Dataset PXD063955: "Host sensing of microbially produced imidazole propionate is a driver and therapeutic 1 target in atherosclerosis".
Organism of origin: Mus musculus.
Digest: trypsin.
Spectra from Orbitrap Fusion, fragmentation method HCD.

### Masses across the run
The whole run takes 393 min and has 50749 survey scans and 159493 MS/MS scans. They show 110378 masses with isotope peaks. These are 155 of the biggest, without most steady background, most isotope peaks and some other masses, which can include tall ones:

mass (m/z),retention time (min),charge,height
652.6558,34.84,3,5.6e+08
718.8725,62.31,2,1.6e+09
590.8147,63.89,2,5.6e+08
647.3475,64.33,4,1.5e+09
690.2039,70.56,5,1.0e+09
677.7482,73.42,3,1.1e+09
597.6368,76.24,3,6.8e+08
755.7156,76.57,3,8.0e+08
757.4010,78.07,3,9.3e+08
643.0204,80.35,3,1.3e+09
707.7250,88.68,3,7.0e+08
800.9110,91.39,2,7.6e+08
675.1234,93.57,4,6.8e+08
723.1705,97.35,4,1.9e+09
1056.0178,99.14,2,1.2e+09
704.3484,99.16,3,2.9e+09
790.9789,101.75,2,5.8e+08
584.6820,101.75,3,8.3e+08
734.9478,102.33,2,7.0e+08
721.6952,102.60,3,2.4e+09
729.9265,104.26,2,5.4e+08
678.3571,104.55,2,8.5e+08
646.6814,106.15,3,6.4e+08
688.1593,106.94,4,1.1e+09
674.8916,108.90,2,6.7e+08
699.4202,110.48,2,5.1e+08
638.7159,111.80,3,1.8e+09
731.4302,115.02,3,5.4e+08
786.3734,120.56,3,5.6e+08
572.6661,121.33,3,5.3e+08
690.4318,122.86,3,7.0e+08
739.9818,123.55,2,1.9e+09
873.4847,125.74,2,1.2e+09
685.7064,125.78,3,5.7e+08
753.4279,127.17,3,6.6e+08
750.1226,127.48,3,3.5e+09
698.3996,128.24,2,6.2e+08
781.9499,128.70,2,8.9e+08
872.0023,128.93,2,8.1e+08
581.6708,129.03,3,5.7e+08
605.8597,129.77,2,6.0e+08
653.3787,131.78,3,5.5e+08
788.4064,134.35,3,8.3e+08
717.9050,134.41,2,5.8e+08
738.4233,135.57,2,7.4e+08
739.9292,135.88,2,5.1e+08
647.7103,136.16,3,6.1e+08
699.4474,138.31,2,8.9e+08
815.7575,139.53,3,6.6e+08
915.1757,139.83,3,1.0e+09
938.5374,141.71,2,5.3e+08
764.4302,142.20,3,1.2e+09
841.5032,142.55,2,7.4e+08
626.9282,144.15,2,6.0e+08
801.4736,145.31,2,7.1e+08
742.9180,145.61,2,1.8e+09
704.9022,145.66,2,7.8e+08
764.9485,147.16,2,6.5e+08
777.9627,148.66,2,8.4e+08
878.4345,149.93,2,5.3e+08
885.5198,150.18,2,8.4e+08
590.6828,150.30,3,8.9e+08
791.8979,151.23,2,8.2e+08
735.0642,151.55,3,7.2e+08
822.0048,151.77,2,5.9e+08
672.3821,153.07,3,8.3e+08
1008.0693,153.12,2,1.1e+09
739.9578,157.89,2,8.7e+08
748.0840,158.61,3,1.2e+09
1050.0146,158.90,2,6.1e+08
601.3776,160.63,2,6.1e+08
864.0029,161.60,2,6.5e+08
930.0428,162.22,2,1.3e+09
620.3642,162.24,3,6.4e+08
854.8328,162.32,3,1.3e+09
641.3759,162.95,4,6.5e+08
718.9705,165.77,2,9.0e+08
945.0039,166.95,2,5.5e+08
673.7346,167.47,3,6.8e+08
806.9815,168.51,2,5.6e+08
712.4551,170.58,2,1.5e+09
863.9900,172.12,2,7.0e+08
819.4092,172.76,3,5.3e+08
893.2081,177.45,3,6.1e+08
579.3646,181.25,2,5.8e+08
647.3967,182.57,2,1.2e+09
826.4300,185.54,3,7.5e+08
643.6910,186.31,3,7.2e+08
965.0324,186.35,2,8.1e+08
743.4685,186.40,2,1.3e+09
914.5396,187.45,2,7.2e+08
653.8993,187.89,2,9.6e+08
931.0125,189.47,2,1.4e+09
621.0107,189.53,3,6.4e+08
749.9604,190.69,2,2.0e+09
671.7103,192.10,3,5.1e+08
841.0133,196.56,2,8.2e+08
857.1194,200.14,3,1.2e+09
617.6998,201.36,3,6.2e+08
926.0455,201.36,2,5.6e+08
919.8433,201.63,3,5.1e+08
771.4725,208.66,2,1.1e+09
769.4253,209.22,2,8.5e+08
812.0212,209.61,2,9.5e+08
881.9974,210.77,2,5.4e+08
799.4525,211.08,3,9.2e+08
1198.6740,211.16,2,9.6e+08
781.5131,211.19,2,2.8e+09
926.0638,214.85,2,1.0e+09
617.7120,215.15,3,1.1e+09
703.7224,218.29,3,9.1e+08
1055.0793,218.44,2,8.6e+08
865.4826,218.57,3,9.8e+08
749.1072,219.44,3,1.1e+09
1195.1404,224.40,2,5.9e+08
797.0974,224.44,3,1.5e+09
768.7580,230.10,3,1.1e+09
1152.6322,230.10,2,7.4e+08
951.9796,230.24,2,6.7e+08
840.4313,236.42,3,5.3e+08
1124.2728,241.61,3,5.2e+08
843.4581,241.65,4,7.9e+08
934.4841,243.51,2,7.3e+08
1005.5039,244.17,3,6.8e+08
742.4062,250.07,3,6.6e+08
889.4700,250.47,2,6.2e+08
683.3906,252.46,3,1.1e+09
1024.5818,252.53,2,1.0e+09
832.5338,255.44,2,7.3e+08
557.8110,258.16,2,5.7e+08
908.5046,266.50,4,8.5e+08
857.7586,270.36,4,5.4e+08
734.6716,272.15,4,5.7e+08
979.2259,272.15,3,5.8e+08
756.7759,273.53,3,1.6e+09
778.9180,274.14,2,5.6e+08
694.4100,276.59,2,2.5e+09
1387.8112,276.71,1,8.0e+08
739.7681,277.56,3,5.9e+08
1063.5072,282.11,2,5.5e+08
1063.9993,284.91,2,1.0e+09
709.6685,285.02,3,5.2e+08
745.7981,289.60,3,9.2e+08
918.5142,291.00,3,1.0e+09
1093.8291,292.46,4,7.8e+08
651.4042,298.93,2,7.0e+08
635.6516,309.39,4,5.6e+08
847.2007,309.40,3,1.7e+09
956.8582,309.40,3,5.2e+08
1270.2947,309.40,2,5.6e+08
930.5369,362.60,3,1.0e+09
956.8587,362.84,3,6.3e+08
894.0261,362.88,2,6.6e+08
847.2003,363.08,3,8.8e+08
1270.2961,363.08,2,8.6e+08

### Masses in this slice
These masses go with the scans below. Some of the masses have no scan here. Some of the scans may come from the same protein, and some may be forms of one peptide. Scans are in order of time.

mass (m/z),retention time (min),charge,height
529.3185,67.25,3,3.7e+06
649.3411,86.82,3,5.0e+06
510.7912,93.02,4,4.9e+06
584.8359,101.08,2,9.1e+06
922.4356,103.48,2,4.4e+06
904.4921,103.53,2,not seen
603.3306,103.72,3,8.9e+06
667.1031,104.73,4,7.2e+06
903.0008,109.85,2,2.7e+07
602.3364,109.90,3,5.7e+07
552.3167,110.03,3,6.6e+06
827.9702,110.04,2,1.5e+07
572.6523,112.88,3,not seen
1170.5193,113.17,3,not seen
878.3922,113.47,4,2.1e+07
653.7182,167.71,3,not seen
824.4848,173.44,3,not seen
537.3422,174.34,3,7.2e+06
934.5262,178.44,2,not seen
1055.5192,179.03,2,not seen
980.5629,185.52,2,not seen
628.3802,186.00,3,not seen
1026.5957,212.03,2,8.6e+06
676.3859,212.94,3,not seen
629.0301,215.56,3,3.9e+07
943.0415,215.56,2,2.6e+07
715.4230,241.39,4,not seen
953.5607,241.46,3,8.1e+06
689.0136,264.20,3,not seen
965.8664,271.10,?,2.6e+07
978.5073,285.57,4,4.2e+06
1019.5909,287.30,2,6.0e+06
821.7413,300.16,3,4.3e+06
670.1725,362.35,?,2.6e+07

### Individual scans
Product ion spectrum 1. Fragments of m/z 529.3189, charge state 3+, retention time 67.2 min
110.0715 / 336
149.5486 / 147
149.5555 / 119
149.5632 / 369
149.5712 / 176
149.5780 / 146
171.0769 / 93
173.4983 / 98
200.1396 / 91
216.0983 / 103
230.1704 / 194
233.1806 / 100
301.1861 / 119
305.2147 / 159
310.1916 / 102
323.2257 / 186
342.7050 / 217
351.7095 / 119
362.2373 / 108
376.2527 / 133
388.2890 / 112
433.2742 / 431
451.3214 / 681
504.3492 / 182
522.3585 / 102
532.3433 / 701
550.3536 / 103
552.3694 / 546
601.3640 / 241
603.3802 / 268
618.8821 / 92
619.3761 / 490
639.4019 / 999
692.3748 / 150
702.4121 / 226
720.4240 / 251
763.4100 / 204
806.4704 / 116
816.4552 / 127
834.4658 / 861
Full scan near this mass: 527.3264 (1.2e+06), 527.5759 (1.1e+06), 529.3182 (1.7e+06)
Interpretation: (tmtpro)-AGVSTNISTK(tmtpro)
Est. probability: 0.99
From: Nuclear pore complex protein Nup98-Nup96 (Nup98, Q6PFD9)
Assigned peaks:
- 451.3214: y_1
- 552.3694: y_2
- 639.4019: y_3
- 376.2527: b_1
- 433.2742: b_2
- 532.3433: b_3
- 619.3761: b_4
- 720.4240: b_5
- 834.4658: b_6
- 601.3640: b_4-18
- 702.4121: b_5-18
- 816.4552: b_6-18
- 504.3492: a_3
- 806.4704: a_6
- 216.0983: internal TN
- 305.2147: whole tag

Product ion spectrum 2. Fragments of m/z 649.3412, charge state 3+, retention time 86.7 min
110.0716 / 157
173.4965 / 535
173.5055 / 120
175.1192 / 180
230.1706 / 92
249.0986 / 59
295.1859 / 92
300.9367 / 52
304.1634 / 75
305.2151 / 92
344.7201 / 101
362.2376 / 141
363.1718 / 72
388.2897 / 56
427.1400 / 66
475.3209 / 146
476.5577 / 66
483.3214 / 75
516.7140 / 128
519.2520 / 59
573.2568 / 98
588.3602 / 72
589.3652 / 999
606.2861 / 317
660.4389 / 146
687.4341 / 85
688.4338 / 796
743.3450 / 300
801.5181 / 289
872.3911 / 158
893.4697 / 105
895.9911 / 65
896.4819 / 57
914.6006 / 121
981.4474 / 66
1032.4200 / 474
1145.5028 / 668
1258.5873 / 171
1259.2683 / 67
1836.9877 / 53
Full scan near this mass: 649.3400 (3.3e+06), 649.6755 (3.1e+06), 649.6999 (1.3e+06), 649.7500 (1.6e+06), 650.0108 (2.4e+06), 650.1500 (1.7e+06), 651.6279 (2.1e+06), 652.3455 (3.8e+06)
Interpretation: (tmtpro)-GINVILC(cam)EHSNTER
Est. probability: 0.99
From: NIF3-like protein 1 (Nif3l1, Q9EQ80)
Assigned peaks:
- 175.1192: y_1
- 304.1634: y_2
- 519.2520: y_4
- 606.2861: y_5
- 743.3450: y_6
- 872.3911: y_7
- 1032.4200: y_8
- 516.7140: y_8^2
- 1145.5028: y_9
- 573.2568: y_9^2
- 1258.5873: y_10
- 362.2376: b_1
- 475.3209: b_2
- 589.3652: b_3
- 688.4338: b_4
- 801.5181: b_5
- 914.6006: b_6
- 363.1718: y_6-18^2
- 660.4389: a_4
- 427.1400: internal C(cam)EH
- 110.0716: Imm-H
- 305.2151: whole tag

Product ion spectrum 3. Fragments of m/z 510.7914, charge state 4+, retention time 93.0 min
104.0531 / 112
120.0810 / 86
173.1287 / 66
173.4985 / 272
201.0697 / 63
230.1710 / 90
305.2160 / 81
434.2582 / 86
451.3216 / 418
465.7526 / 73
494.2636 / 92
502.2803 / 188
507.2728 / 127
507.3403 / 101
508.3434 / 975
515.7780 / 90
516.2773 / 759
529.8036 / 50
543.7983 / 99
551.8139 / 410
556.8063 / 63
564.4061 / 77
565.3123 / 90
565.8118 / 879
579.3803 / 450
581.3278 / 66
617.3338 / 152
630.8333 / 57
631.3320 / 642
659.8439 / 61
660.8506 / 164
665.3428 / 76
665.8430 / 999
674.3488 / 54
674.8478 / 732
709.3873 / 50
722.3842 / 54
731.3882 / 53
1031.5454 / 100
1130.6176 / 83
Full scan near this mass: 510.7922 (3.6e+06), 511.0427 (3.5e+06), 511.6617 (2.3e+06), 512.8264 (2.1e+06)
Interpretation: (tmtpro)-RPGEEGTVMSLAGK(tmtpro)
Est. probability: 0.99
From: Mitochondrial import receptor subunit TOM40 homolog (Tomm40, Q9QYA2)
Assigned peaks:
- 451.3216: y_1
- 508.3434: y_2
- 579.3803: y_3
- 465.7526: b_6^2
- 1031.5454: b_7
- 516.2773: b_7^2
- 1130.6176: b_8
- 565.8118: b_8^2
- 631.3320: b_9^2
- 674.8478: b_10^2
- 731.3882: b_11^2
- 507.2728: b_7-18^2
- 556.8063: b_8-18^2
- 665.8430: b_10-18^2
- 722.3842: b_11-18^2
- 104.0531: Imm-M
- 305.2160: whole tag

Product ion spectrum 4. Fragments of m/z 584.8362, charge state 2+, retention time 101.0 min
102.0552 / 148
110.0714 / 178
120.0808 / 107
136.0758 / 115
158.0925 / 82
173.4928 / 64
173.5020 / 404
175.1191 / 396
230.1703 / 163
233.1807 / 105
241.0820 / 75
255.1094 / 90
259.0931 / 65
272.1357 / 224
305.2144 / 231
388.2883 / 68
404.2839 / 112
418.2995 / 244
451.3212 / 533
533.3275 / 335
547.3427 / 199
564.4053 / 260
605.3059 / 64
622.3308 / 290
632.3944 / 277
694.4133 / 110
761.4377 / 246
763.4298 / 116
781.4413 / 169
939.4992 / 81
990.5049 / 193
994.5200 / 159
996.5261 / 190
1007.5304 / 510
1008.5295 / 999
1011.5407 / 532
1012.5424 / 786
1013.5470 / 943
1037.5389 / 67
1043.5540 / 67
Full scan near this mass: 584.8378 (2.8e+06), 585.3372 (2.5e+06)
Interpretation: (tmtpro)-LEFSVNR
Est. probability: 0.99
From: NIF3-like protein 1 (Nif3l1, Q9EQ80)
Assigned peaks:
- 175.1191: y_1
- 622.3308: y_5
- 418.2995: b_1
- 547.3427: b_2
- 694.4133: b_3
- 781.4413: b_4
- 158.0925: y_1-17
- 272.1357: y_2-17
- 605.3059: y_5-17
- 763.4298: b_4-18
- 102.0552: Imm-E
- 120.0808: Imm-F
- 305.2144: whole tag

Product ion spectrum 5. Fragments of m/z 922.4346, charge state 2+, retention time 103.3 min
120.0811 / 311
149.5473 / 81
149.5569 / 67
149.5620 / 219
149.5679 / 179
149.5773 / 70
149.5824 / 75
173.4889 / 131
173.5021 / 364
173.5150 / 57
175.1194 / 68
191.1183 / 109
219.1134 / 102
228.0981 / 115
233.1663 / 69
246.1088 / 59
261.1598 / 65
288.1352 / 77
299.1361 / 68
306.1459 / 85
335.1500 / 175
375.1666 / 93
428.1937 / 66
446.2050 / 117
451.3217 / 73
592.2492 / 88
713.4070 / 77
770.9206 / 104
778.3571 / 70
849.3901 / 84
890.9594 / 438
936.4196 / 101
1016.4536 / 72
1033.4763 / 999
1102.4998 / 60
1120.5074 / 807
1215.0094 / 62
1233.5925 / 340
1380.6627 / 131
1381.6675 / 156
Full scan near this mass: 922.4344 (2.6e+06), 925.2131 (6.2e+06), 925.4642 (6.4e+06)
Interpretation: FASGTFLSPSASVQEC(cam)R
Est. probability: 0.99
From: Nuclear pore complex protein Nup98-Nup96 (Nup98, Q6PFD9)
Assigned peaks:
- 175.1194: y_1
- 335.1500: y_2
- 592.2492: y_4
- 778.3571: y_6
- 849.3901: y_7
- 936.4196: y_8
- 1033.4763: y_9
- 1120.5074: y_10
- 1233.5925: y_11
- 219.1134: b_2
- 306.1459: b_3
- 1016.4536: y_9-17
- 1102.4998: y_10-18
- 288.1352: b_3-18
- 446.2050: b_5-18
- 191.1183: a_2
- 228.0981: internal SGT-18
- 233.1663: internal FL-28
- 246.1088: internal SGT
- 261.1598: internal FL
- 120.0811: Imm-F

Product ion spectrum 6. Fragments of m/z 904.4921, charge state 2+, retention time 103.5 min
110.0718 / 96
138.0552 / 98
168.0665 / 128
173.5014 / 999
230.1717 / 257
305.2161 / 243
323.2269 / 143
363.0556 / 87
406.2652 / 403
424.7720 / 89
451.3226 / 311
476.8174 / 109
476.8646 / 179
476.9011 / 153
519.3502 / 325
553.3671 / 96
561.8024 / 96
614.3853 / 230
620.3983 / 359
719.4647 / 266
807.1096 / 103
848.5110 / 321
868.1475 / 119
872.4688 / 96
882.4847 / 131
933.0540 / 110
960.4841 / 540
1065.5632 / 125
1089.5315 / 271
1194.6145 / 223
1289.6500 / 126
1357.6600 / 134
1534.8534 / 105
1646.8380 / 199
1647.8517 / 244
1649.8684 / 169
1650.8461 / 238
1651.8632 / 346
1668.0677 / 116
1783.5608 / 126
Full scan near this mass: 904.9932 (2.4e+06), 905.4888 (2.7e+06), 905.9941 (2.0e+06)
Interpretation: (tmtpro)-TLTVEGC(cam)EYK(tmtpro)
Est. probability: 0.99
From: Proteasome activator complex subunit 4 (Psme4, Q5SSW2)
Assigned peaks:
- 451.3226: y_1
- 614.3853: y_2
- 960.4841: y_5
- 1089.5315: y_6
- 1289.6500: y_8
- 406.2652: b_1
- 519.3502: b_2
- 620.3983: b_3
- 719.4647: b_4
- 848.5110: b_5
- 1065.5632: b_7
- 1194.6145: b_8
- 305.2161: whole tag

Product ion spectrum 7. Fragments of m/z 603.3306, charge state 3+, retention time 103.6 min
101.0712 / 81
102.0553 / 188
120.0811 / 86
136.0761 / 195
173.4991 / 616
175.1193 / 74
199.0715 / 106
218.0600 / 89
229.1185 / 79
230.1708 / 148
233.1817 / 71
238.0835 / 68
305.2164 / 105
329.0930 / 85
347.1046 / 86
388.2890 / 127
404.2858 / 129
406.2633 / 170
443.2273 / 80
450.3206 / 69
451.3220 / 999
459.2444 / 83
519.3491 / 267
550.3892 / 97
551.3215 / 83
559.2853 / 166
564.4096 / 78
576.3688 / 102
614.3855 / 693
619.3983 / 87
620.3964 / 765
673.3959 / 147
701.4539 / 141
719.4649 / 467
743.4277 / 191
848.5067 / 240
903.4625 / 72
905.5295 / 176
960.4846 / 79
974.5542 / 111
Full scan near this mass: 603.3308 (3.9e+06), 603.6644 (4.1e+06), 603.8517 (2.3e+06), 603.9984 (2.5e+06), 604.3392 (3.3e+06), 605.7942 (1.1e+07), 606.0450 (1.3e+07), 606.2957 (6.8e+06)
The same neutral mass as scan 6, at another charge and at about the same time. The peaks in common include scan 6's b_1, b_2, b_3, b_4, b_5, y_1, y_2 and y_5.
Interpretation: (tmtpro)-TLTVEGC(cam)EYK(tmtpro)
Est. probability: 0.99
From: Proteasome activator complex subunit 4 (Psme4, Q5SSW2)
Assigned peaks:
- 451.3220: y_1
- 614.3855: y_2
- 743.4277: y_3
- 903.4625: y_4
- 960.4846: y_5
- 406.2633: b_1
- 519.3491: b_2
- 620.3964: b_3
- 719.4649: b_4
- 848.5067: b_5
- 905.5295: b_6
- 443.2273: y_4-18^2
- 701.4539: b_4-18
- 218.0600: internal GC(cam)
- 229.1185: internal VE
- 329.0930: internal EGC(cam)-18
- 347.1046: internal EGC(cam)
- 102.0553: Imm-E
- 136.0761: Imm-Y
- 305.2164: whole tag

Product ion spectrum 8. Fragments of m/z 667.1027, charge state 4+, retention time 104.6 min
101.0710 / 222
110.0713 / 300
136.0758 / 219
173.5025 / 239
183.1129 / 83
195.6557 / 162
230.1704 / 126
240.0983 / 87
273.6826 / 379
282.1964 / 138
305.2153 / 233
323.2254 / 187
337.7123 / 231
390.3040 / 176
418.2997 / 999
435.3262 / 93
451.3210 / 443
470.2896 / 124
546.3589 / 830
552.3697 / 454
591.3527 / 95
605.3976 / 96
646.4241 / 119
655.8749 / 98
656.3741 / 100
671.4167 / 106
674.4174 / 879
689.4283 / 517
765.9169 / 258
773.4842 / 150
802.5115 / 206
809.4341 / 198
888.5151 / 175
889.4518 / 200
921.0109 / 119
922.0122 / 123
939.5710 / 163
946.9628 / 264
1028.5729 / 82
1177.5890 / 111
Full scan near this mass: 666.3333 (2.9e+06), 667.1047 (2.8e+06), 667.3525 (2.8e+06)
Interpretation: (tmtpro)-IQQVDC(cam)SGYELEHLHTK(tmtpro)
Est. probability: 0.99
From: Nuclear pore complex protein Nup98-Nup96 (Nup98, Q6PFD9)
Assigned peaks:
- 451.3210: y_1
- 552.3697: y_2
- 689.4283: y_3
- 802.5115: y_4
- 939.5710: y_5
- 470.2896: y_5^2
- 591.3527: y_7^2
- 655.8749: y_8^2
- 765.9169: y_10^2
- 809.4341: y_11^2
- 889.4518: y_12^2
- 946.9628: y_13^2
- 418.2997: b_1
- 546.3589: b_2
- 674.4174: b_3
- 773.4842: b_4
- 888.5151: b_5
- 671.4167: y_3-18
- 390.3040: a_1
- 646.4241: a_3
- 101.0710: Imm-Q
- 110.0713: Imm-H
- 136.0758: Imm-Y
- 305.2153: whole tag
- 656.3741: y_8^2 iso1

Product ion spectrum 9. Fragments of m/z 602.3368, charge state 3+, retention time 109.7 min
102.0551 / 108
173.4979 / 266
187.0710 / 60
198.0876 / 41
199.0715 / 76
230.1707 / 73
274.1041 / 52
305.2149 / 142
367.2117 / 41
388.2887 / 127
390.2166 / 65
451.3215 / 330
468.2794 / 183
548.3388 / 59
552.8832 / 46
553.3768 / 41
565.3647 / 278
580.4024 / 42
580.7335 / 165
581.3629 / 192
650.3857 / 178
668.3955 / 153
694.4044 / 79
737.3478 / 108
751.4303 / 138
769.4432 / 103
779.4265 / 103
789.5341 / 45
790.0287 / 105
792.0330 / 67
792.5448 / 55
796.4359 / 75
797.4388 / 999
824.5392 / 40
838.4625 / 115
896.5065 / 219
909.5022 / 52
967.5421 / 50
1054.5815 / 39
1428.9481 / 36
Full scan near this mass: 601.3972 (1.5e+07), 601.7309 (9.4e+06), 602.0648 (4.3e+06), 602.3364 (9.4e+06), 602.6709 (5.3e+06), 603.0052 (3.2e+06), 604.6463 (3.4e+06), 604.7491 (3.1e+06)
Interpretation: (tmtpro)-YLSEVASGENK(tmtpro)
Est. probability: 0.99
From: 14-3-3 protein beta/alpha (Ywhab, Q9CQV8)
Assigned peaks:
- 451.3215: y_1
- 565.3647: y_2
- 694.4044: y_3
- 751.4303: y_4
- 838.4625: y_5
- 909.5022: y_6
- 468.2794: b_1
- 581.3629: b_2
- 668.3955: b_3
- 797.4388: b_4
- 896.5065: b_5
- 967.5421: b_6
- 1054.5815: b_7
- 548.3388: y_2-17
- 367.2117: y_4-18^2
- 650.3857: b_3-18
- 779.4265: b_4-18
- 769.4432: a_4
- 187.0710: internal GE
- 274.1041: internal SGE
- 102.0551: Imm-E
- 305.2149: whole tag

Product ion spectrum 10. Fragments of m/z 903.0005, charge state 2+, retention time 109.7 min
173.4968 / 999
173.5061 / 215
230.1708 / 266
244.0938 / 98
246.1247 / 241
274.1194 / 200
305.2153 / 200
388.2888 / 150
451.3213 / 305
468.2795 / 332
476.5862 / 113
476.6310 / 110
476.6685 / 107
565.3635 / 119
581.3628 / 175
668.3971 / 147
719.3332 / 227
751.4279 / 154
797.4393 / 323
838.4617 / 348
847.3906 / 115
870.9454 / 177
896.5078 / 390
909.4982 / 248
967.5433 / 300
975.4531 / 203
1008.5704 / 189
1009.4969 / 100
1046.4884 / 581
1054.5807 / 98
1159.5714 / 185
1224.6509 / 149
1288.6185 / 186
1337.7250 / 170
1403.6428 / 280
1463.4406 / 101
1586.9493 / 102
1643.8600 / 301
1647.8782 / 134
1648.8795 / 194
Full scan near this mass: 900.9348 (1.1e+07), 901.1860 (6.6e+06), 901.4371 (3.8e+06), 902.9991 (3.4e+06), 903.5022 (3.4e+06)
The same neutral mass as scan 9, at another charge and at about the same time. Shared peaks include scan 9's b_5, b_6, b_7, y_1, y_2, y_4, y_5 and y_6.
Interpretation: (tmtpro)-YLSEVASGENK(tmtpro)
Est. probability: 0.99
From: 14-3-3 protein beta/alpha (Ywhab, Q9CQV8)
Assigned peaks:
- 451.3213: y_1
- 565.3635: y_2
- 751.4279: y_4
- 838.4617: y_5
- 909.4982: y_6
- 1008.5704: y_7
- 1224.6509: y_9
- 1337.7250: y_10
- 468.2795: b_1
- 581.3628: b_2
- 668.3971: b_3
- 797.4393: b_4
- 896.5078: b_5
- 967.5433: b_6
- 1054.5807: b_7
- 305.2153: whole tag

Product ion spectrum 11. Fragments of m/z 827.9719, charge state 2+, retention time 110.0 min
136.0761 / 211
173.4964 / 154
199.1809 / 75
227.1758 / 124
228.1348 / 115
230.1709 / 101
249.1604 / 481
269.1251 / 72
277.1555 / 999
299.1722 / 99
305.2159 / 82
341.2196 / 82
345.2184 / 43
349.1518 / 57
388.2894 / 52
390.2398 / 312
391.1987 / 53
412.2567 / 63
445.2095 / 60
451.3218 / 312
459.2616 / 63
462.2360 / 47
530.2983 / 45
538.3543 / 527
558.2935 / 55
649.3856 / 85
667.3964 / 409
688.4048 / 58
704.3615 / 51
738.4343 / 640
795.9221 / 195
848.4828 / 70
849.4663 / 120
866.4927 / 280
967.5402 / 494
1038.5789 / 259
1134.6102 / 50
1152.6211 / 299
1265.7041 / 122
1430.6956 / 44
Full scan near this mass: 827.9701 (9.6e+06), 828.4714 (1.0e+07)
Interpretation: YLILNATQAESK(tmtpro)
Est. probability: 0.99
From: 14-3-3 protein beta/alpha (Ywhab, Q9CQV8)
Assigned peaks:
- 451.3218: y_1
- 538.3543: y_2
- 667.3964: y_3
- 738.4343: y_4
- 866.4927: y_5
- 967.5402: y_6
- 1038.5789: y_7
- 1152.6211: y_8
- 1265.7041: y_9
- 277.1555: b_2
- 390.2398: b_3
- 688.4048: b_6
- 649.3856: y_3-18
- 848.4828: y_5-18
- 849.4663: y_5-17
- 1134.6102: y_8-18
- 249.1604: a_2
- 199.1809: internal LI-28
- 227.1758: internal LI
- 228.1348: internal LN
- 299.1722: internal LNA
- 341.2196: internal ILN
- 412.2567: internal ILNA
- 136.0761: Imm-Y
- 305.2159: whole tag

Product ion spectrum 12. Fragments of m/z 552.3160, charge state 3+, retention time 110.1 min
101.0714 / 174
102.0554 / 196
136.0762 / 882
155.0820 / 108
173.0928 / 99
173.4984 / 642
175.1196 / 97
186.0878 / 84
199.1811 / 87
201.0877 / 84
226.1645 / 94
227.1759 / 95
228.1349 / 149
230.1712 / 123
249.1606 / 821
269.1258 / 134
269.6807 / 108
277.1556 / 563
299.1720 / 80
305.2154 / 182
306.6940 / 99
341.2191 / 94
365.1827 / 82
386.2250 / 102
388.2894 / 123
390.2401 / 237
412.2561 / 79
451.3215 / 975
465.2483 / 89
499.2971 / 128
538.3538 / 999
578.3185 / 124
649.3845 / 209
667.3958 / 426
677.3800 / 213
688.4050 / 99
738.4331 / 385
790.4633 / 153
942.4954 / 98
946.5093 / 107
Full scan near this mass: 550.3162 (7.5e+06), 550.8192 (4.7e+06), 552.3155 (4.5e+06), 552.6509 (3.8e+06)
The same neutral mass as scan 11, in a different charge state and at about the same time. Recurring here: that scan's b_2, b_3, b_6, y_1, y_2, y_3 and y_4.
Interpretation: YLILNATQAESK(tmtpro)
Est. probability: 0.99
From: 14-3-3 protein beta/alpha (Ywhab, Q9CQV8)
Assigned peaks:
- 451.3215: y_1
- 226.1645: y_1^2
- 538.3538: y_2
- 269.6807: y_2^2
- 667.3958: y_3
- 738.4331: y_4
- 277.1556: b_2
- 390.2401: b_3
- 688.4050: b_6
- 649.3845: y_3-18
- 249.1606: a_2
- 155.0820: internal AT-18
- 173.0928: internal AT
- 186.0878: internal NA
- 199.1811: internal LI-28
- 201.0877: internal AE
- 227.1759: internal LI
- 228.1349: internal LN
- 299.1720: internal LNA
- 341.2191: internal ILN
- 412.2561: internal ILNA
- 101.0714: Imm-Q
- 102.0554: Imm-E
- 136.0762: Imm-Y
- 305.2154: whole tag

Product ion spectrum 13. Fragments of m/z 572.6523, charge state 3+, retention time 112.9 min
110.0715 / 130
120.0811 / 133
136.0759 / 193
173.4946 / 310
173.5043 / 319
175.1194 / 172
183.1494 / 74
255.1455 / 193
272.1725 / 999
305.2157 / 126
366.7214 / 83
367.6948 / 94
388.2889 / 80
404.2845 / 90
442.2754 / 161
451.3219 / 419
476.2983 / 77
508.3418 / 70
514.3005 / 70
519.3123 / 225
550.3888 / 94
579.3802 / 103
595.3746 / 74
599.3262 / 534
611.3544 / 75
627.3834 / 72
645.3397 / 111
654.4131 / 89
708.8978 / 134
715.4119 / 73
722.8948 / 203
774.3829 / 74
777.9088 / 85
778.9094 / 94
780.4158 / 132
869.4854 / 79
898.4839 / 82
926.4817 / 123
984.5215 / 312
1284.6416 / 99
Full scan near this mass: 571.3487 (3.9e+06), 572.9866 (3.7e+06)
Interpretation: (tmtpro)-HYELNQLLEPR
Est. probability: 0.99
From: Nuclear pore complex protein Nup98-Nup96 (Nup98, Q6PFD9)
Assigned peaks:
- 175.1194: y_1
- 272.1725: y_2
- 514.3005: y_4
- 627.3834: y_5
- 869.4854: y_7
- 442.2754: b_1
- 367.6948: b_3^2
- 722.8948: b_9^2
- 255.1455: y_2-17
- 110.0715: Imm-H
- 136.0759: Imm-Y
- 305.2157: whole tag

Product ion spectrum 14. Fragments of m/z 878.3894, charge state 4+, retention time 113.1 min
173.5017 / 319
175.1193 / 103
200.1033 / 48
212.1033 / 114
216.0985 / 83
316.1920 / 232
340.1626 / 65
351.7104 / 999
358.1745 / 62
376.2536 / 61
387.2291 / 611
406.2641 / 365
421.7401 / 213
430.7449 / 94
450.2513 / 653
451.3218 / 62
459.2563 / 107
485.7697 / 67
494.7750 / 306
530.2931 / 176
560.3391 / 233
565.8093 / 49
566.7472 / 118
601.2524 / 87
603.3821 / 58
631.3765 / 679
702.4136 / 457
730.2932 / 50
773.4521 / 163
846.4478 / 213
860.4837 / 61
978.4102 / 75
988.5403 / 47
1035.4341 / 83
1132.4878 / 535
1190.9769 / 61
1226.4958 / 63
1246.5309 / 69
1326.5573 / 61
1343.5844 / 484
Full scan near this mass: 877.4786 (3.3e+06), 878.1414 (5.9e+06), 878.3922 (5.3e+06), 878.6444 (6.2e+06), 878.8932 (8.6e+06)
Interpretation: (tmtpro)-TPGAAASGAAAASEDGSC(cam)GC(cam)LPNPGTFEEC(cam)HR picked at isotope +1
Est. probability: 0.75
From: Mitochondrial import receptor subunit TOM40 homolog (Tomm40, Q9QYA2), if the peptide is right
Assigned peaks:
- 175.1193: y_1
- 601.2524: y_4
- 730.2932: y_5
- 978.4102: y_7
- 1035.4341: y_8
- 1132.4878: y_9
- 566.7472: y_9^2
- 1246.5309: y_10
- 1343.5844: y_11
- 406.2641: b_1
- 560.3391: b_3
- 631.3765: b_4
- 702.4136: b_5
- 773.4521: b_6
- 860.4837: b_7
- 988.5403: b_9
- 1326.5573: y_11-17
- 603.3821: a_4
- 200.1033: internal GAA
- 212.1033: internal PN
- 216.0985: internal ASG

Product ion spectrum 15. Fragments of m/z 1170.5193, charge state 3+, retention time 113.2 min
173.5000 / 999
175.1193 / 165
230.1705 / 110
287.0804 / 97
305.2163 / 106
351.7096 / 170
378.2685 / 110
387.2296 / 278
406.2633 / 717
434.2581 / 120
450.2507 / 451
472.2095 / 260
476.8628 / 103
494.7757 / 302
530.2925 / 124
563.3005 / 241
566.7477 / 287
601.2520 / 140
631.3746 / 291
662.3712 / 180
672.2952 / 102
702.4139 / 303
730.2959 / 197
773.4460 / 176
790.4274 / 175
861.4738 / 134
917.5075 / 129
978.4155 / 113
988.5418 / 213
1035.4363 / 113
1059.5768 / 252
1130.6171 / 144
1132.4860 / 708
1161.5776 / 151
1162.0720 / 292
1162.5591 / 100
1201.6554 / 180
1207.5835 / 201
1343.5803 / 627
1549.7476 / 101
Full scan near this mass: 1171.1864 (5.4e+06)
Interpretation: (tmtpro)-TPGAAASGAAAASEDGSC(cam)GC(cam)LPNPGTFEEC(cam)HR
Est. probability: 0.99
From: Mitochondrial import receptor subunit TOM40 homolog (Tomm40, Q9QYA2)
Assigned peaks:
- 175.1193: y_1
- 472.2095: y_3
- 601.2520: y_4
- 730.2959: y_5
- 978.4155: y_7
- 1035.4363: y_8
- 1132.4860: y_9
- 566.7477: y_9^2
- 1343.5803: y_11
- 672.2952: y_11^2
- 406.2633: b_1
- 631.3746: b_4
- 702.4139: b_5
- 773.4460: b_6
- 917.5075: b_8
- 988.5418: b_9
- 1059.5768: b_10
- 1130.6171: b_11
- 1201.6554: b_12
- 378.2685: a_1
- 305.2163: whole tag

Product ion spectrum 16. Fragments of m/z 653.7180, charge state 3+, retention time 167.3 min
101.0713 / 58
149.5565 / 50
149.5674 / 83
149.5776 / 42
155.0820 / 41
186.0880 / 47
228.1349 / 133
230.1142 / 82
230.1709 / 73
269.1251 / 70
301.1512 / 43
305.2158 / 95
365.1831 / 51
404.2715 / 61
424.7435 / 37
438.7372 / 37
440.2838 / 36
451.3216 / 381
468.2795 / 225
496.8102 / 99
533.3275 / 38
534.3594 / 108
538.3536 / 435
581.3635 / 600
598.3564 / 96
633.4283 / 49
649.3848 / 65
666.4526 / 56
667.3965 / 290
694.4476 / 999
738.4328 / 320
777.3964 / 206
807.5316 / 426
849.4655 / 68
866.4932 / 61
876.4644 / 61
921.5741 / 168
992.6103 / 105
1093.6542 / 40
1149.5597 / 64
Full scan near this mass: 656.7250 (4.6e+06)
Relative to scan 11, the neutral mass is about 304.20 Da heavier. The peaks in common include scan 11's y_1, y_2, y_3, y_4 and y_5. Moved by the same mass: scan 11's b_2 to 581.3635, b_3 to 694.4476, b_6 to 992.6103.
Interpretation: (tmtpro)-YLILNATQAESK(tmtpro)
Est. probability: 0.99
From: 14-3-3 protein beta/alpha (Ywhab, Q9CQV8)
Assigned peaks:
- 451.3216: y_1
- 538.3536: y_2
- 667.3965: y_3
- 738.4328: y_4
- 866.4932: y_5
- 468.2795: b_1
- 581.3635: b_2
- 694.4476: b_3
- 807.5316: b_4
- 921.5741: b_5
- 992.6103: b_6
- 1093.6542: b_7
- 649.3848: y_3-18
- 849.4655: y_5-17
- 424.7435: y_5-18^2
- 440.2838: a_1
- 666.4526: a_3
- 186.0880: internal NA
- 228.1349: internal LN
- 230.1142: internal TQ
- 301.1512: internal ATQ
- 101.0713: Imm-Q
- 305.2158: whole tag

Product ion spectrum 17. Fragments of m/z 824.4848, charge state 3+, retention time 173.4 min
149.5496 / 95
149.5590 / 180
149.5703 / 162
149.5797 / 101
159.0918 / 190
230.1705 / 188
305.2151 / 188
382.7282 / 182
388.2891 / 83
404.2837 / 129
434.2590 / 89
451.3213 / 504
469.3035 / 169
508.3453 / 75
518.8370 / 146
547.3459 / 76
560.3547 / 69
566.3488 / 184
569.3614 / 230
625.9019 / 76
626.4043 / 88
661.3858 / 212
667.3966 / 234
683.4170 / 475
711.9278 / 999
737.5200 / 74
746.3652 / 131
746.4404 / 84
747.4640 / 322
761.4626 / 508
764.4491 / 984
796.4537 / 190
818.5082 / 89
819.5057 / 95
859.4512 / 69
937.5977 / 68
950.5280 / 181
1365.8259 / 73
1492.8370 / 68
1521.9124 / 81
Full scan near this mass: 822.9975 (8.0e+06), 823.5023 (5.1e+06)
Interpretation: (tmtpro)-K(tmtpro)AEVTLDGVWPTDK(tmtpro)
Est. probability: 0.99
From: Nuclear pore complex protein Nup98-Nup96 (Nup98, Q6PFD9)
Assigned peaks:
- 451.3213: y_1
- 566.3488: y_2
- 667.3966: y_3
- 764.4491: y_4
- 382.7282: y_4^2
- 950.5280: y_5
- 737.5200: b_1
- 937.5977: b_3
- 469.3035: b_3^2
- 518.8370: b_4^2
- 569.3614: b_5^2
- 625.9019: b_6^2
- 1365.8259: b_7
- 683.4170: b_7^2
- 711.9278: b_8^2
- 1521.9124: b_9
- 761.4626: b_9^2
- 746.4404: y_4-18
- 859.4512: y_13-17^2
- 560.3547: b_5-18^2
- 159.0918: Imm-W
- 305.2151: whole tag
- 626.4043: b_6^2 iso1

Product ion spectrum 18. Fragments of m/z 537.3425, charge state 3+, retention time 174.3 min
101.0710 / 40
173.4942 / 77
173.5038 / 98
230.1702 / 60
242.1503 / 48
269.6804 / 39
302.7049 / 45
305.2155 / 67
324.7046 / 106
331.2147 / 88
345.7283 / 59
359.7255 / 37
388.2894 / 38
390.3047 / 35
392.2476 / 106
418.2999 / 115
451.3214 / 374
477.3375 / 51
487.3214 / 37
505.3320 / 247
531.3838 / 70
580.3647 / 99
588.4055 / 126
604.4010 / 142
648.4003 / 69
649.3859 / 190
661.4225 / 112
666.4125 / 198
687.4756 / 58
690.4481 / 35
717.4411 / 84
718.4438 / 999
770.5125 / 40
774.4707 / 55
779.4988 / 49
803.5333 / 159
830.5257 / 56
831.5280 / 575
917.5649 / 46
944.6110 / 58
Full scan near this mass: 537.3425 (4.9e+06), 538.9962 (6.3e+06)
Interpretation: (tmtpro)-SIVGGLLQSK(tmtpro)
Est. probability: 0.99
From: Nuclear pore complex protein Nup98-Nup96 (Nup98, Q6PFD9)
Assigned peaks:
- 451.3214: y_1
- 269.6804: y_2^2
- 666.4125: y_3
- 779.4988: y_4
- 392.2476: b_1
- 505.3320: b_2
- 604.4010: b_3
- 661.4225: b_4
- 718.4438: b_5
- 831.5280: b_6
- 944.6110: b_7
- 648.4003: y_3-18
- 649.3859: y_3-17
- 324.7046: y_3-18^2
- 487.3214: b_2-18
- 477.3375: a_2
- 690.4481: a_5
- 803.5333: a_6
- 242.1503: internal LQ
- 101.0710: Imm-Q
- 305.2155: whole tag

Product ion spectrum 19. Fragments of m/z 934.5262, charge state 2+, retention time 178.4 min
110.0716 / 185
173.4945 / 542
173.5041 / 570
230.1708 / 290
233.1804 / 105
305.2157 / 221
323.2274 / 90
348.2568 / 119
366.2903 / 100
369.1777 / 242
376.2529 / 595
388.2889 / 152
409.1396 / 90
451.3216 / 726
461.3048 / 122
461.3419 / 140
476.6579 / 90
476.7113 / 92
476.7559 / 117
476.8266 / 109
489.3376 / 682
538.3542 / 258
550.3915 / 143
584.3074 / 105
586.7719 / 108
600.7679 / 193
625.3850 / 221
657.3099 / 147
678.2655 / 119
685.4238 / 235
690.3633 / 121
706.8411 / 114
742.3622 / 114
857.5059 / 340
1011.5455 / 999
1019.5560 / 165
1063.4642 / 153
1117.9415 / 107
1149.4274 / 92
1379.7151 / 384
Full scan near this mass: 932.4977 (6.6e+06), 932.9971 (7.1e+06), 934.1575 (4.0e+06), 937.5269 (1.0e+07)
Interpretation: (tmtpro)-ALPGVDPNDFSK(tmtpro)
Est. probability: 0.99
From: Proteasome activator complex subunit 4 (Psme4, Q5SSW2)
Assigned peaks:
- 451.3216: y_1
- 538.3542: y_2
- 685.4238: y_3
- 1011.5455: y_6
- 1379.7151: y_10
- 690.3633: y_10^2
- 376.2529: b_1
- 489.3376: b_2
- 857.5059: b_6
- 348.2568: a_1
- 461.3419: a_2
- 369.1777: internal PGVD
- 305.2157: whole tag

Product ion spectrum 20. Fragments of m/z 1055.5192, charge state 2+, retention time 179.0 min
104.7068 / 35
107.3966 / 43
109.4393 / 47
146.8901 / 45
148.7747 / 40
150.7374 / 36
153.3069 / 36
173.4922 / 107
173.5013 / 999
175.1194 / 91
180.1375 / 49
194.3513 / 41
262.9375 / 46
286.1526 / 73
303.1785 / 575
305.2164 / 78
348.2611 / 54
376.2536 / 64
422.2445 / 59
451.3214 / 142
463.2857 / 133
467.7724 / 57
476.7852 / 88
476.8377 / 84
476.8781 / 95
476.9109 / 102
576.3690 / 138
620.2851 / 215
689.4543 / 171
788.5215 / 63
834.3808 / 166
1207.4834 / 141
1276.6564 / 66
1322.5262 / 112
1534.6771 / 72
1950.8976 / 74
Interpretation: (tmtpro)-ASLLVDEEDVDAMDQR
Est. probability: 0.99
From: Nuclear pore complex protein Nup98-Nup96 (Nup98, Q6PFD9)
Assigned peaks:
- 175.1194: y_1
- 303.1785: y_2
- 620.2851: y_5
- 834.3808: y_7
- 1207.4834: y_10
- 1322.5262: y_11
- 1534.6771: y_13
- 376.2536: b_1
- 463.2857: b_2
- 576.3690: b_3
- 689.4543: b_4
- 788.5215: b_5
- 1276.6564: b_9
- 286.1526: y_2-17
- 348.2611: a_1
- 305.2164: whole tag

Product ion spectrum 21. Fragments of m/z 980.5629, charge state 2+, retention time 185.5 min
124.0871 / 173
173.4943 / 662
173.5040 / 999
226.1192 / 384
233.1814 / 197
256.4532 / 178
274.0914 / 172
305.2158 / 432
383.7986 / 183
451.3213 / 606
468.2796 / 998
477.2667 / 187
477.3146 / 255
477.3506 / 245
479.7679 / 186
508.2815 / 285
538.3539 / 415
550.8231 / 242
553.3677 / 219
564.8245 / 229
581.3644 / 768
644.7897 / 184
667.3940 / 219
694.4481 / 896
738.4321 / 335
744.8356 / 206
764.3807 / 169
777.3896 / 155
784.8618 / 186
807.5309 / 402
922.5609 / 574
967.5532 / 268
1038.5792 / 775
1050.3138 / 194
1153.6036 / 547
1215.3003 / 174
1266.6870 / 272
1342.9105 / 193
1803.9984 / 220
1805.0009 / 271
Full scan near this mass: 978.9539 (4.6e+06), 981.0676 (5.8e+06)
Compared with scan 16, this peptide measures about 0.98 Da heavier. Recurring here: scan 16's b_1, b_2, b_3, b_4, y_1, y_2, y_3 and y_4. Shifted by that mass: scan 16's b_5 to 922.5609.
Interpretation: (tmtpro)-YLILN(deam)ATQAESK(tmtpro)
Est. probability: 0.99
From: 14-3-3 protein beta/alpha (Ywhab, Q9CQV8)
Assigned peaks:
- 451.3213: y_1
- 538.3539: y_2
- 667.3940: y_3
- 738.4321: y_4
- 1038.5792: y_7
- 1153.6036: y_8
- 1266.6870: y_9
- 468.2796: b_1
- 581.3644: b_2
- 694.4481: b_3
- 807.5309: b_4
- 922.5609: b_5
- 553.3677: a_2
- 305.2158: whole tag

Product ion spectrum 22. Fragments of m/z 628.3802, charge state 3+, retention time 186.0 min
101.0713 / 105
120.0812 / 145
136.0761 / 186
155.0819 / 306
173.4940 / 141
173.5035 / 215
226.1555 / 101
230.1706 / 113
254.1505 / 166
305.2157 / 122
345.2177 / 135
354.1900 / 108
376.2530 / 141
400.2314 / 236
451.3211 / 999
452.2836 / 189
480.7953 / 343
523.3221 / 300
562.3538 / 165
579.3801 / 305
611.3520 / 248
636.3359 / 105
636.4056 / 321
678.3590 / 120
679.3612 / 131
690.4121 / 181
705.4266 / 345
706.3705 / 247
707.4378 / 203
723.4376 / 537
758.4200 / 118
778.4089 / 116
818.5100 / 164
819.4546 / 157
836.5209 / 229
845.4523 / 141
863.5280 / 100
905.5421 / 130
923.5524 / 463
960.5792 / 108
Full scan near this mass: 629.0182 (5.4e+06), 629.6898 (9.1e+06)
Interpretation: (tmtpro)-FALSLSPGVQQK(tmtpro)
Est. probability: 0.99
From: Myeloid differentiation primary response protein MyD88 (Myd88, P22366)
Assigned peaks:
- 451.3211: y_1
- 579.3801: y_2
- 707.4378: y_3
- 863.5280: y_5
- 960.5792: y_6
- 480.7953: y_6^2
- 452.2836: b_1
- 523.3221: b_2
- 636.4056: b_3
- 723.4376: b_4
- 836.5209: b_5
- 923.5524: b_6
- 562.3538: y_2-17
- 690.4121: y_3-17
- 705.4266: b_4-18
- 818.5100: b_5-18
- 905.5421: b_6-18
- 155.0819: internal PG
- 254.1505: internal PGV
- 101.0713: Imm-Q
- 120.0812: Imm-F
- 305.2157: whole tag

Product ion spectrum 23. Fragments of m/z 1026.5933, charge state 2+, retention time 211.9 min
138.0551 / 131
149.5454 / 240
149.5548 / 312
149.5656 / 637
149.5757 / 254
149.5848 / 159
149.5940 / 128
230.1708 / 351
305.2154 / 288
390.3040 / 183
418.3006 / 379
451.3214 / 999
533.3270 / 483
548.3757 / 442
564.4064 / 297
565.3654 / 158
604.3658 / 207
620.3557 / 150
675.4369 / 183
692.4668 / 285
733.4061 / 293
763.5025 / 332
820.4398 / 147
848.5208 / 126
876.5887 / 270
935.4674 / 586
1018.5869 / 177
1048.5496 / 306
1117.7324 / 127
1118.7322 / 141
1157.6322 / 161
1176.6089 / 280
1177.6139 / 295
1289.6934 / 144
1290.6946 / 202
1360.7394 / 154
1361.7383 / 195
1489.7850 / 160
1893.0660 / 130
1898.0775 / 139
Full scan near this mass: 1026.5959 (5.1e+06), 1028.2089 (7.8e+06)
Interpretation: (tmtpro)-LDAESDLQLAQIK(tmtpro)
Est. probability: 0.99
From: Proteasome activator complex subunit 4 (Psme4, Q5SSW2)
Assigned peaks:
- 451.3214: y_1
- 564.4064: y_2
- 692.4668: y_3
- 763.5025: y_4
- 876.5887: y_5
- 1117.7324: y_7
- 418.3006: b_1
- 533.3270: b_2
- 604.3658: b_3
- 733.4061: b_4
- 820.4398: b_5
- 935.4674: b_6
- 1048.5496: b_7
- 1176.6089: b_8
- 1289.6934: b_9
- 1360.7394: b_10
- 675.4369: y_3-17
- 390.3040: a_1
- 305.2154: whole tag
- 1118.7322: y_7 iso1
- 1177.6139: b_8 iso1
- 1290.6946: b_9 iso1
- 1361.7383: b_10 iso1

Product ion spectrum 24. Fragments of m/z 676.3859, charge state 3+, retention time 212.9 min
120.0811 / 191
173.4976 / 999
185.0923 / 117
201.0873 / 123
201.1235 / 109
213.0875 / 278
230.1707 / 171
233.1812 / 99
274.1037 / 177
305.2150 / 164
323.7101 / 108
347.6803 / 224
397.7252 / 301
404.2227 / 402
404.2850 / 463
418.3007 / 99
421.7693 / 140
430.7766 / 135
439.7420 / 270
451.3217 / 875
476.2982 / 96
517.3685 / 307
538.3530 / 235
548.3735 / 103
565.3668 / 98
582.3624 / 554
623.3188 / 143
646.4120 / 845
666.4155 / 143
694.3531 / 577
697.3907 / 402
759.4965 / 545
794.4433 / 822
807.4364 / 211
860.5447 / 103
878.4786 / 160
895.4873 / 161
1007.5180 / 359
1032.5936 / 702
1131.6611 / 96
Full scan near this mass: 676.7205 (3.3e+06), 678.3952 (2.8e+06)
Interpretation: (tmtpro)-SC(cam)AAIAELLQQSK(tmtpro)
Est. probability: 0.99
From: Proteasome activator complex subunit 4 (Psme4, Q5SSW2)
Assigned peaks:
- 451.3217: y_1
- 538.3530: y_2
- 666.4155: y_3
- 623.3188: b_3
- 694.3531: b_4
- 807.4364: b_5
- 878.4786: b_6
- 1007.5180: b_7
- 1131.6611: y_7-18
- 305.2150: whole tag
Likely also present: (tmtpro)-VIELTGDVTPDMK(tmtpro)/3 at m/z 676.05, with b_2 517.3685, y_2 582.3624, b_3 646.4120, y_3 697.3907, b_4 759.4965, y_4 794.4433, b_5 860.5447, y_5 895.4873, b_7 1032.5936

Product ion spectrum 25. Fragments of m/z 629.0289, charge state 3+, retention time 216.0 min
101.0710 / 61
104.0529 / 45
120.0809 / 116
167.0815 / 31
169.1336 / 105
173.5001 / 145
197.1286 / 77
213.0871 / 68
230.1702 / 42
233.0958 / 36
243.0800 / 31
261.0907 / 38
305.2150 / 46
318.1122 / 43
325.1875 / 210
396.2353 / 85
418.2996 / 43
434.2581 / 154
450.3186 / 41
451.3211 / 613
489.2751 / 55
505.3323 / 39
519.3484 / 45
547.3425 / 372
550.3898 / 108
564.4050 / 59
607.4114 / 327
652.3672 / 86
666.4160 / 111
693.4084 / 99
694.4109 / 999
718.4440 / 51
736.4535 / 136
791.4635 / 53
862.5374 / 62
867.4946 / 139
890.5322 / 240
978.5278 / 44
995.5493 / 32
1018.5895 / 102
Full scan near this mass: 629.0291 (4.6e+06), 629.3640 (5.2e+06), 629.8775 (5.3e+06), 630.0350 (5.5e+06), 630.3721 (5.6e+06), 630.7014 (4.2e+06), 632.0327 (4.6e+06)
Interpretation: (tmtpro)-ELFPVQMEGVK(tmtpro)
Est. probability: 0.99
From: Mitochondrial import receptor subunit TOM40 homolog (Tomm40, Q9QYA2)
Assigned peaks:
- 451.3211: y_1
- 550.3898: y_2
- 607.4114: y_3
- 736.4535: y_4
- 867.4946: y_5
- 995.5493: y_6
- 434.2581: b_1
- 547.3425: b_2
- 694.4109: b_3
- 791.4635: b_4
- 890.5322: b_5
- 1018.5895: b_6
- 718.4440: y_4-18
- 978.5278: y_6-17
- 489.2751: y_6-18^2
- 519.3484: a_2
- 666.4160: a_3
- 862.5374: a_5
- 169.1336: internal PV-28
- 197.1286: internal PV
- 233.0958: internal ME-28
- 243.0800: internal ME-18
- 261.0907: internal ME
- 318.1122: internal MEG
- 325.1875: internal PVQ
- 101.0710: Imm-Q
- 104.0529: Imm-M
- 120.0809: Imm-F
- 305.2150: whole tag

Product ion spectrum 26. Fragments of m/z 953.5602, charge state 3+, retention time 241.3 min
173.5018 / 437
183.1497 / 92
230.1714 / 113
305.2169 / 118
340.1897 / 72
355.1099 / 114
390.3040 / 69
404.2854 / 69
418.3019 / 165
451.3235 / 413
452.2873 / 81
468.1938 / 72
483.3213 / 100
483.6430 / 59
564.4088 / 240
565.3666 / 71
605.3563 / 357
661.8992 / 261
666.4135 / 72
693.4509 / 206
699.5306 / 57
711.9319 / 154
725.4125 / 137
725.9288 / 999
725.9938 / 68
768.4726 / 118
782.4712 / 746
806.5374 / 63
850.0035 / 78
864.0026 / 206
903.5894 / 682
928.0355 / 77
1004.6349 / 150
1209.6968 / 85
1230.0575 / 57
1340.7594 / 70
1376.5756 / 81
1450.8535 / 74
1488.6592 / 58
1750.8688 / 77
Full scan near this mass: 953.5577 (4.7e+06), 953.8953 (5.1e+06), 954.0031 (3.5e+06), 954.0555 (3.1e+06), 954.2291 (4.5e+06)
Interpretation: (tmtpro)-K(tmtpro)LDEDLQLYQTPLELK(tmtpro)
Est. probability: 0.99
From: Nuclear pore complex protein Nup98-Nup96 (Nup98, Q6PFD9)
Assigned peaks:
- 451.3235: y_1
- 564.4088: y_2
- 693.4509: y_3
- 806.5374: y_4
- 903.5894: y_5
- 1004.6349: y_6
- 483.3213: b_3^2
- 1209.6968: b_5
- 605.3563: b_5^2
- 661.8992: b_6^2
- 1450.8535: b_7
- 725.9288: b_7^2
- 782.4712: b_8^2
- 864.0026: b_9^2
- 928.0355: b_10^2
- 340.1897: internal PLE
- 305.2169: whole tag

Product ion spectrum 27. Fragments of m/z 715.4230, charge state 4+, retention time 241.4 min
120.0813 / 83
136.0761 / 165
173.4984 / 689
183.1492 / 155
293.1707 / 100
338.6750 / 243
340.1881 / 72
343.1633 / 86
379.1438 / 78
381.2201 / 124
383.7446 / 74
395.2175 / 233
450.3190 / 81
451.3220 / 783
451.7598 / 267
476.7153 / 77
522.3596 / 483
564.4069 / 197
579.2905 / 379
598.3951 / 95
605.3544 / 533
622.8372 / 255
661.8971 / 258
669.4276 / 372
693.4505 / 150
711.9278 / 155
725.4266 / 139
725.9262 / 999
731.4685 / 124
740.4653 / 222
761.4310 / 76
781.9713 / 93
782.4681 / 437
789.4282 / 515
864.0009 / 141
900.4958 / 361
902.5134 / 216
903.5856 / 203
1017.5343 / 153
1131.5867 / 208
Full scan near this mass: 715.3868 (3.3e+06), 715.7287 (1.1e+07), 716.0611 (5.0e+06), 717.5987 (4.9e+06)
The same neutral mass as scan 26, in a different charge state and at about the same time. The peaks in common include that scan's b_6^2, b_7^2, b_8^2, b_9^2, y_1, y_2, y_3 and y_5.
Interpretation: (tmtpro)-K(tmtpro)LDEDLQLYQTPLELK(tmtpro)
Est. probability: 0.99
From: Nuclear pore complex protein Nup98-Nup96 (Nup98, Q6PFD9)
Assigned peaks:
- 451.3220: y_1
- 564.4069: y_2
- 693.4505: y_3
- 903.5856: y_5
- 605.3544: b_5^2
- 661.8971: b_6^2
- 725.9262: b_7^2
- 782.4681: b_8^2
- 864.0009: b_9^2
- 340.1881: internal PLE
- 136.0761: Imm-Y
Likely also present: (tmtpro)-NC(cam)PLIDNIC(cam)AFAK(tmtpro)/3 at m/z 715.39, with y_2 522.3596, b_2 579.2905, y_3 669.4276, y_4 740.4653, b_4 789.4282, y_5 900.4958, b_5 902.5134, b_6 1017.5343, b_7 1131.5867

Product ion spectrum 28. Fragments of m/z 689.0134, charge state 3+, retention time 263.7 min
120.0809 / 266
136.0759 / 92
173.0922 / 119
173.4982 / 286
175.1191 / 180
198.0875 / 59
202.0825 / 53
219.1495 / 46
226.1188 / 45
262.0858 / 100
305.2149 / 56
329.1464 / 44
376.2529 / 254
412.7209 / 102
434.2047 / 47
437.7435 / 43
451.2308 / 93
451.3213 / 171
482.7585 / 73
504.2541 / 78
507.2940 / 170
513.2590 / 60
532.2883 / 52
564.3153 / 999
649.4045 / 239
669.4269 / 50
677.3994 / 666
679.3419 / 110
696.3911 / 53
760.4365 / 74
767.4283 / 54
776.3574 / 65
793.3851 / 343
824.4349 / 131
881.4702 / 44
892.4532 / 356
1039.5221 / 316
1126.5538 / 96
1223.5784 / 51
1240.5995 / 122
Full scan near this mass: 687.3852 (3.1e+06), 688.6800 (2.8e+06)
Interpretation: no peptide assigned

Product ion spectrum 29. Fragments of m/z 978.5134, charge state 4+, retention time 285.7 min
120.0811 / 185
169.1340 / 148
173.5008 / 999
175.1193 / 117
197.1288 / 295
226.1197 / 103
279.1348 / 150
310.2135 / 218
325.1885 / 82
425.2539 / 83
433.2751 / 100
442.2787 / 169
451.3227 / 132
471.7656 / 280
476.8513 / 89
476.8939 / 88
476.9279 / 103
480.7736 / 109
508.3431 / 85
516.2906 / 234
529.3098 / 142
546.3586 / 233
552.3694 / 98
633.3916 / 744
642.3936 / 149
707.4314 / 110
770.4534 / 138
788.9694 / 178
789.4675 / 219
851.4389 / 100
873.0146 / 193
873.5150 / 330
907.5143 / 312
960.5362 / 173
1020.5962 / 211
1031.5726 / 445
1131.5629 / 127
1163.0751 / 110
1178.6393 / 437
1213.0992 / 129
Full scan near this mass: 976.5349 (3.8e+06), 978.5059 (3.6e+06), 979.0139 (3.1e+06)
Interpretation: (tmtpro)-QLSPTEAFPVLVGDM(ox)DNSGSLNAQVIHQLSPGLR
Est. probability: 0.90
From: Mitochondrial import receptor subunit TOM40 homolog (Tomm40, Q9QYA2)
Assigned peaks:
- 175.1193: y_1
- 442.2787: y_4
- 529.3098: y_5
- 642.3936: y_6
- 770.4534: y_7
- 907.5143: y_8
- 1020.5962: y_9
- 1163.0751: y_22^2
- 433.2751: b_1
- 546.3586: b_2
- 633.3916: b_3
- 960.5362: b_6
- 1031.5726: b_7
- 1178.6393: b_8
- 425.2539: y_4-17
- 169.1340: internal PV-28
- 197.1288: internal PV
- 310.2135: internal PVL
- 120.0811: Imm-F

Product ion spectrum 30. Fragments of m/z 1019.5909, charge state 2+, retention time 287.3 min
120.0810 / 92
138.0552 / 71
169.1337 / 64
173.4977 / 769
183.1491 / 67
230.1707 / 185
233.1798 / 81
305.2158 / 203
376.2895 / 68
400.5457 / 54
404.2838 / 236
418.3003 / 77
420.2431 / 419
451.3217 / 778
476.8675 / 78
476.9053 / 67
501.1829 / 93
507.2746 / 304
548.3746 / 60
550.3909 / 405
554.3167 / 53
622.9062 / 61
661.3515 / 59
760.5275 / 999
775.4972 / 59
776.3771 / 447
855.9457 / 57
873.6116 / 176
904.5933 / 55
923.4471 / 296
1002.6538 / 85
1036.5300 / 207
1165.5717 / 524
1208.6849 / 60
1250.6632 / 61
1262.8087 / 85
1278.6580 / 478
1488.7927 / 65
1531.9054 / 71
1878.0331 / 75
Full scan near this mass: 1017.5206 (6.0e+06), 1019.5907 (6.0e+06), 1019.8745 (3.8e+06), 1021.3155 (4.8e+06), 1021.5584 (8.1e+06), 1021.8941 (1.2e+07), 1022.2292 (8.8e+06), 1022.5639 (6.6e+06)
Interpretation: (tmtpro)-DSPGDFLELPIVK(tmtpro)
Est. probability: 0.99
From: Nuclear pore complex protein Nup98-Nup96 (Nup98, Q6PFD9)
Assigned peaks:
- 451.3217: y_1
- 550.3909: y_2
- 760.5275: y_4
- 873.6116: y_5
- 1002.6538: y_6
- 1262.8087: y_8
- 1531.9054: y_11
- 420.2431: b_1
- 507.2746: b_2
- 661.3515: b_4
- 776.3771: b_5
- 923.4471: b_6
- 1036.5300: b_7
- 1165.5717: b_8
- 1278.6580: b_9
- 1488.7927: b_11
- 622.9062: y_8-18^2
- 1250.6632: a_9
- 120.0810: Imm-F
- 305.2158: whole tag

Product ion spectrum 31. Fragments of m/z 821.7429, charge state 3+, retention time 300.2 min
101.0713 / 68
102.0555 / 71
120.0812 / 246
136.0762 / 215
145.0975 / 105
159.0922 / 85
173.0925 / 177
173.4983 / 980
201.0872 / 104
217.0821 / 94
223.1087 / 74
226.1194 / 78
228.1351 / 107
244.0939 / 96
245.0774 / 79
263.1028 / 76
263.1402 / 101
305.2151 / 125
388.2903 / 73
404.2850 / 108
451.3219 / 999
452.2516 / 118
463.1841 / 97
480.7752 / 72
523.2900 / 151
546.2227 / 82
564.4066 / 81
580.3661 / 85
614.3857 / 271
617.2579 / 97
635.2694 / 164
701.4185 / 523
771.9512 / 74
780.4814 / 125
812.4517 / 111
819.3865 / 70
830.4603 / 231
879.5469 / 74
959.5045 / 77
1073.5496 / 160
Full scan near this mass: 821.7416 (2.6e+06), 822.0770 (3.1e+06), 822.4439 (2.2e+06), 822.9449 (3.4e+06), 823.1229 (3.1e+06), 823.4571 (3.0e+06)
Interpretation: TAFDEAIAELDTLNEESYK(tmtpro)
Est. probability: 0.99
From: 14-3-3 protein beta/alpha (Ywhab, Q9CQV8)
Assigned peaks:
- 451.3219: y_1
- 614.3857: y_2
- 701.4185: y_3
- 830.4603: y_4
- 959.5045: y_5
- 1073.5496: y_6
- 173.0925: b_2
- 635.2694: b_6
- 819.3865: b_8
- 812.4517: y_4-18
- 546.2227: b_5-18
- 617.2579: b_6-18
- 145.0975: a_2
- 201.0872: internal EA
- 217.0821: internal DT
- 228.1351: internal LN
- 244.0939: internal NE
- 245.0774: internal DE
- 263.1028: internal FD
- 463.1841: internal AFDE
- 102.0555: Imm-E
- 120.0812: Imm-F
- 136.0762: Imm-Y
- 305.2151: whole tag

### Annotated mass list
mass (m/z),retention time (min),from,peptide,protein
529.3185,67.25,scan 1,(tmtpro)-AGVSTNISTK(tmtpro),Nup98
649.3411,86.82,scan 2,(tmtpro)-GINVILC(cam)EHSNTER,Nif3l1
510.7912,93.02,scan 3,(tmtpro)-RPGEEGTVMSLAGK(tmtpro),Tomm40
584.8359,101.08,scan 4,(tmtpro)-LEFSVNR,Nif3l1
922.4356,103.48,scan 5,FASGTFLSPSASVQEC(cam)R,Nup98
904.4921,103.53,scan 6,(tmtpro)-TLTVEGC(cam)EYK(tmtpro),Psme4
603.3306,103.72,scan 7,(tmtpro)-TLTVEGC(cam)EYK(tmtpro),Psme4
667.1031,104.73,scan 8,(tmtpro)-IQQVDC(cam)SGYELEHLHTK(tmtpro),Nup98
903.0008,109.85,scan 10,(tmtpro)-YLSEVASGENK(tmtpro),Ywhab
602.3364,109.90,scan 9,(tmtpro)-YLSEVASGENK(tmtpro),Ywhab
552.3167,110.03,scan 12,YLILNATQAESK(tmtpro),Ywhab
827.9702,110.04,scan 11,YLILNATQAESK(tmtpro),Ywhab
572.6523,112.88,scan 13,(tmtpro)-HYELNQLLEPR,Nup98
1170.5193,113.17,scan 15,(tmtpro)-TPGAAASGAAAASEDGSC(cam)GC(cam)LPNPGTFEEC(cam)HR,Tomm40
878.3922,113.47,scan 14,(tmtpro)-TPGAAASGAAAASEDGSC(cam)GC(cam)LPNPGTFEEC(cam)HR picked at isotope +1 (uncertain),"Tomm40, if the peptide is right"
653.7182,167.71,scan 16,(tmtpro)-YLILNATQAESK(tmtpro),Ywhab
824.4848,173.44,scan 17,(tmtpro)-K(tmtpro)AEVTLDGVWPTDK(tmtpro),Nup98
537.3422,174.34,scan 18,(tmtpro)-SIVGGLLQSK(tmtpro),Nup98
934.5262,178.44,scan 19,(tmtpro)-ALPGVDPNDFSK(tmtpro),Psme4
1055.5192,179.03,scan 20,(tmtpro)-ASLLVDEEDVDAMDQR,Nup98
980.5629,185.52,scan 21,(tmtpro)-YLILN(deam)ATQAESK(tmtpro),Ywhab
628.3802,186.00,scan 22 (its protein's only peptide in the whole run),(tmtpro)-FALSLSPGVQQK(tmtpro),Myd88 (rests on one peptide)
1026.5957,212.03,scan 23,(tmtpro)-LDAESDLQLAQIK(tmtpro),Psme4
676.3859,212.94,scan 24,(tmtpro)-SC(cam)AAIAELLQQSK(tmtpro),Psme4
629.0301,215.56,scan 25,(tmtpro)-ELFPVQMEGVK(tmtpro),Tomm40
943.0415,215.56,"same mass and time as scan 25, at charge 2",(tmtpro)-ELFPVQMEGVK(tmtpro),Tomm40
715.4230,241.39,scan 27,(tmtpro)-K(tmtpro)LDEDLQLYQTPLELK(tmtpro),Nup98
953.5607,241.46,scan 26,(tmtpro)-K(tmtpro)LDEDLQLYQTPLELK(tmtpro),Nup98
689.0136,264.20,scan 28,no label,-
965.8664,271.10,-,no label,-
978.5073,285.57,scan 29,(tmtpro)-QLSPTEAFPVLVGDM(ox)DNSGSLNAQVIHQLSPGLR,Tomm40
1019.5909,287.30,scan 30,(tmtpro)-DSPGDFLELPIVK(tmtpro),Nup98
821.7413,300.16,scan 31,TAFDEAIAELDTLNEESYK(tmtpro),Ywhab
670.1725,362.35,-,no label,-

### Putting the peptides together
- Scans 1, 5, 8, 13, 17, 18, 20, 26, 27 and 30: 9 peptides of Nuclear pore complex protein Nup98-Nup96 (Nup98, Q6PFD9). These scans cover residues 176-185, 818-831, 996-1011, 1042-1068, 1206-1221, 1254-1266, 1502-1512 and 1705-1721 of its 1816 residues.
- Scans 2 and 4: 2 peptides of NIF3-like protein 1 (Nif3l1, Q9EQ80). These scans cover residues 168-174 and 330-343 of its 376 residues.
- Scans 3, 15, 25 and 29: 4 peptides of Mitochondrial import receptor subunit TOM40 homolog (Tomm40, Q9QYA2). These scans cover residues 57-88, 92-102, 140-173 and 240-253 of its 361 residues. Scan 14 may belong here too.
- Scans 6, 7, 19, 23 and 24: 4 peptides of Proteasome activator complex subunit 4 (Psme4, Q5SSW2). These scans cover residues 44-56, 488-499, 952-961 and 1099-1111 of its 1843 residues.
- Scans 9, 10, 11, 12, 16, 21 and 31: 3 peptides of 14-3-3 protein beta/alpha (Ywhab, Q9CQV8). These scans cover residues 106-117, 130-140 and 196-214 of its 246 residues.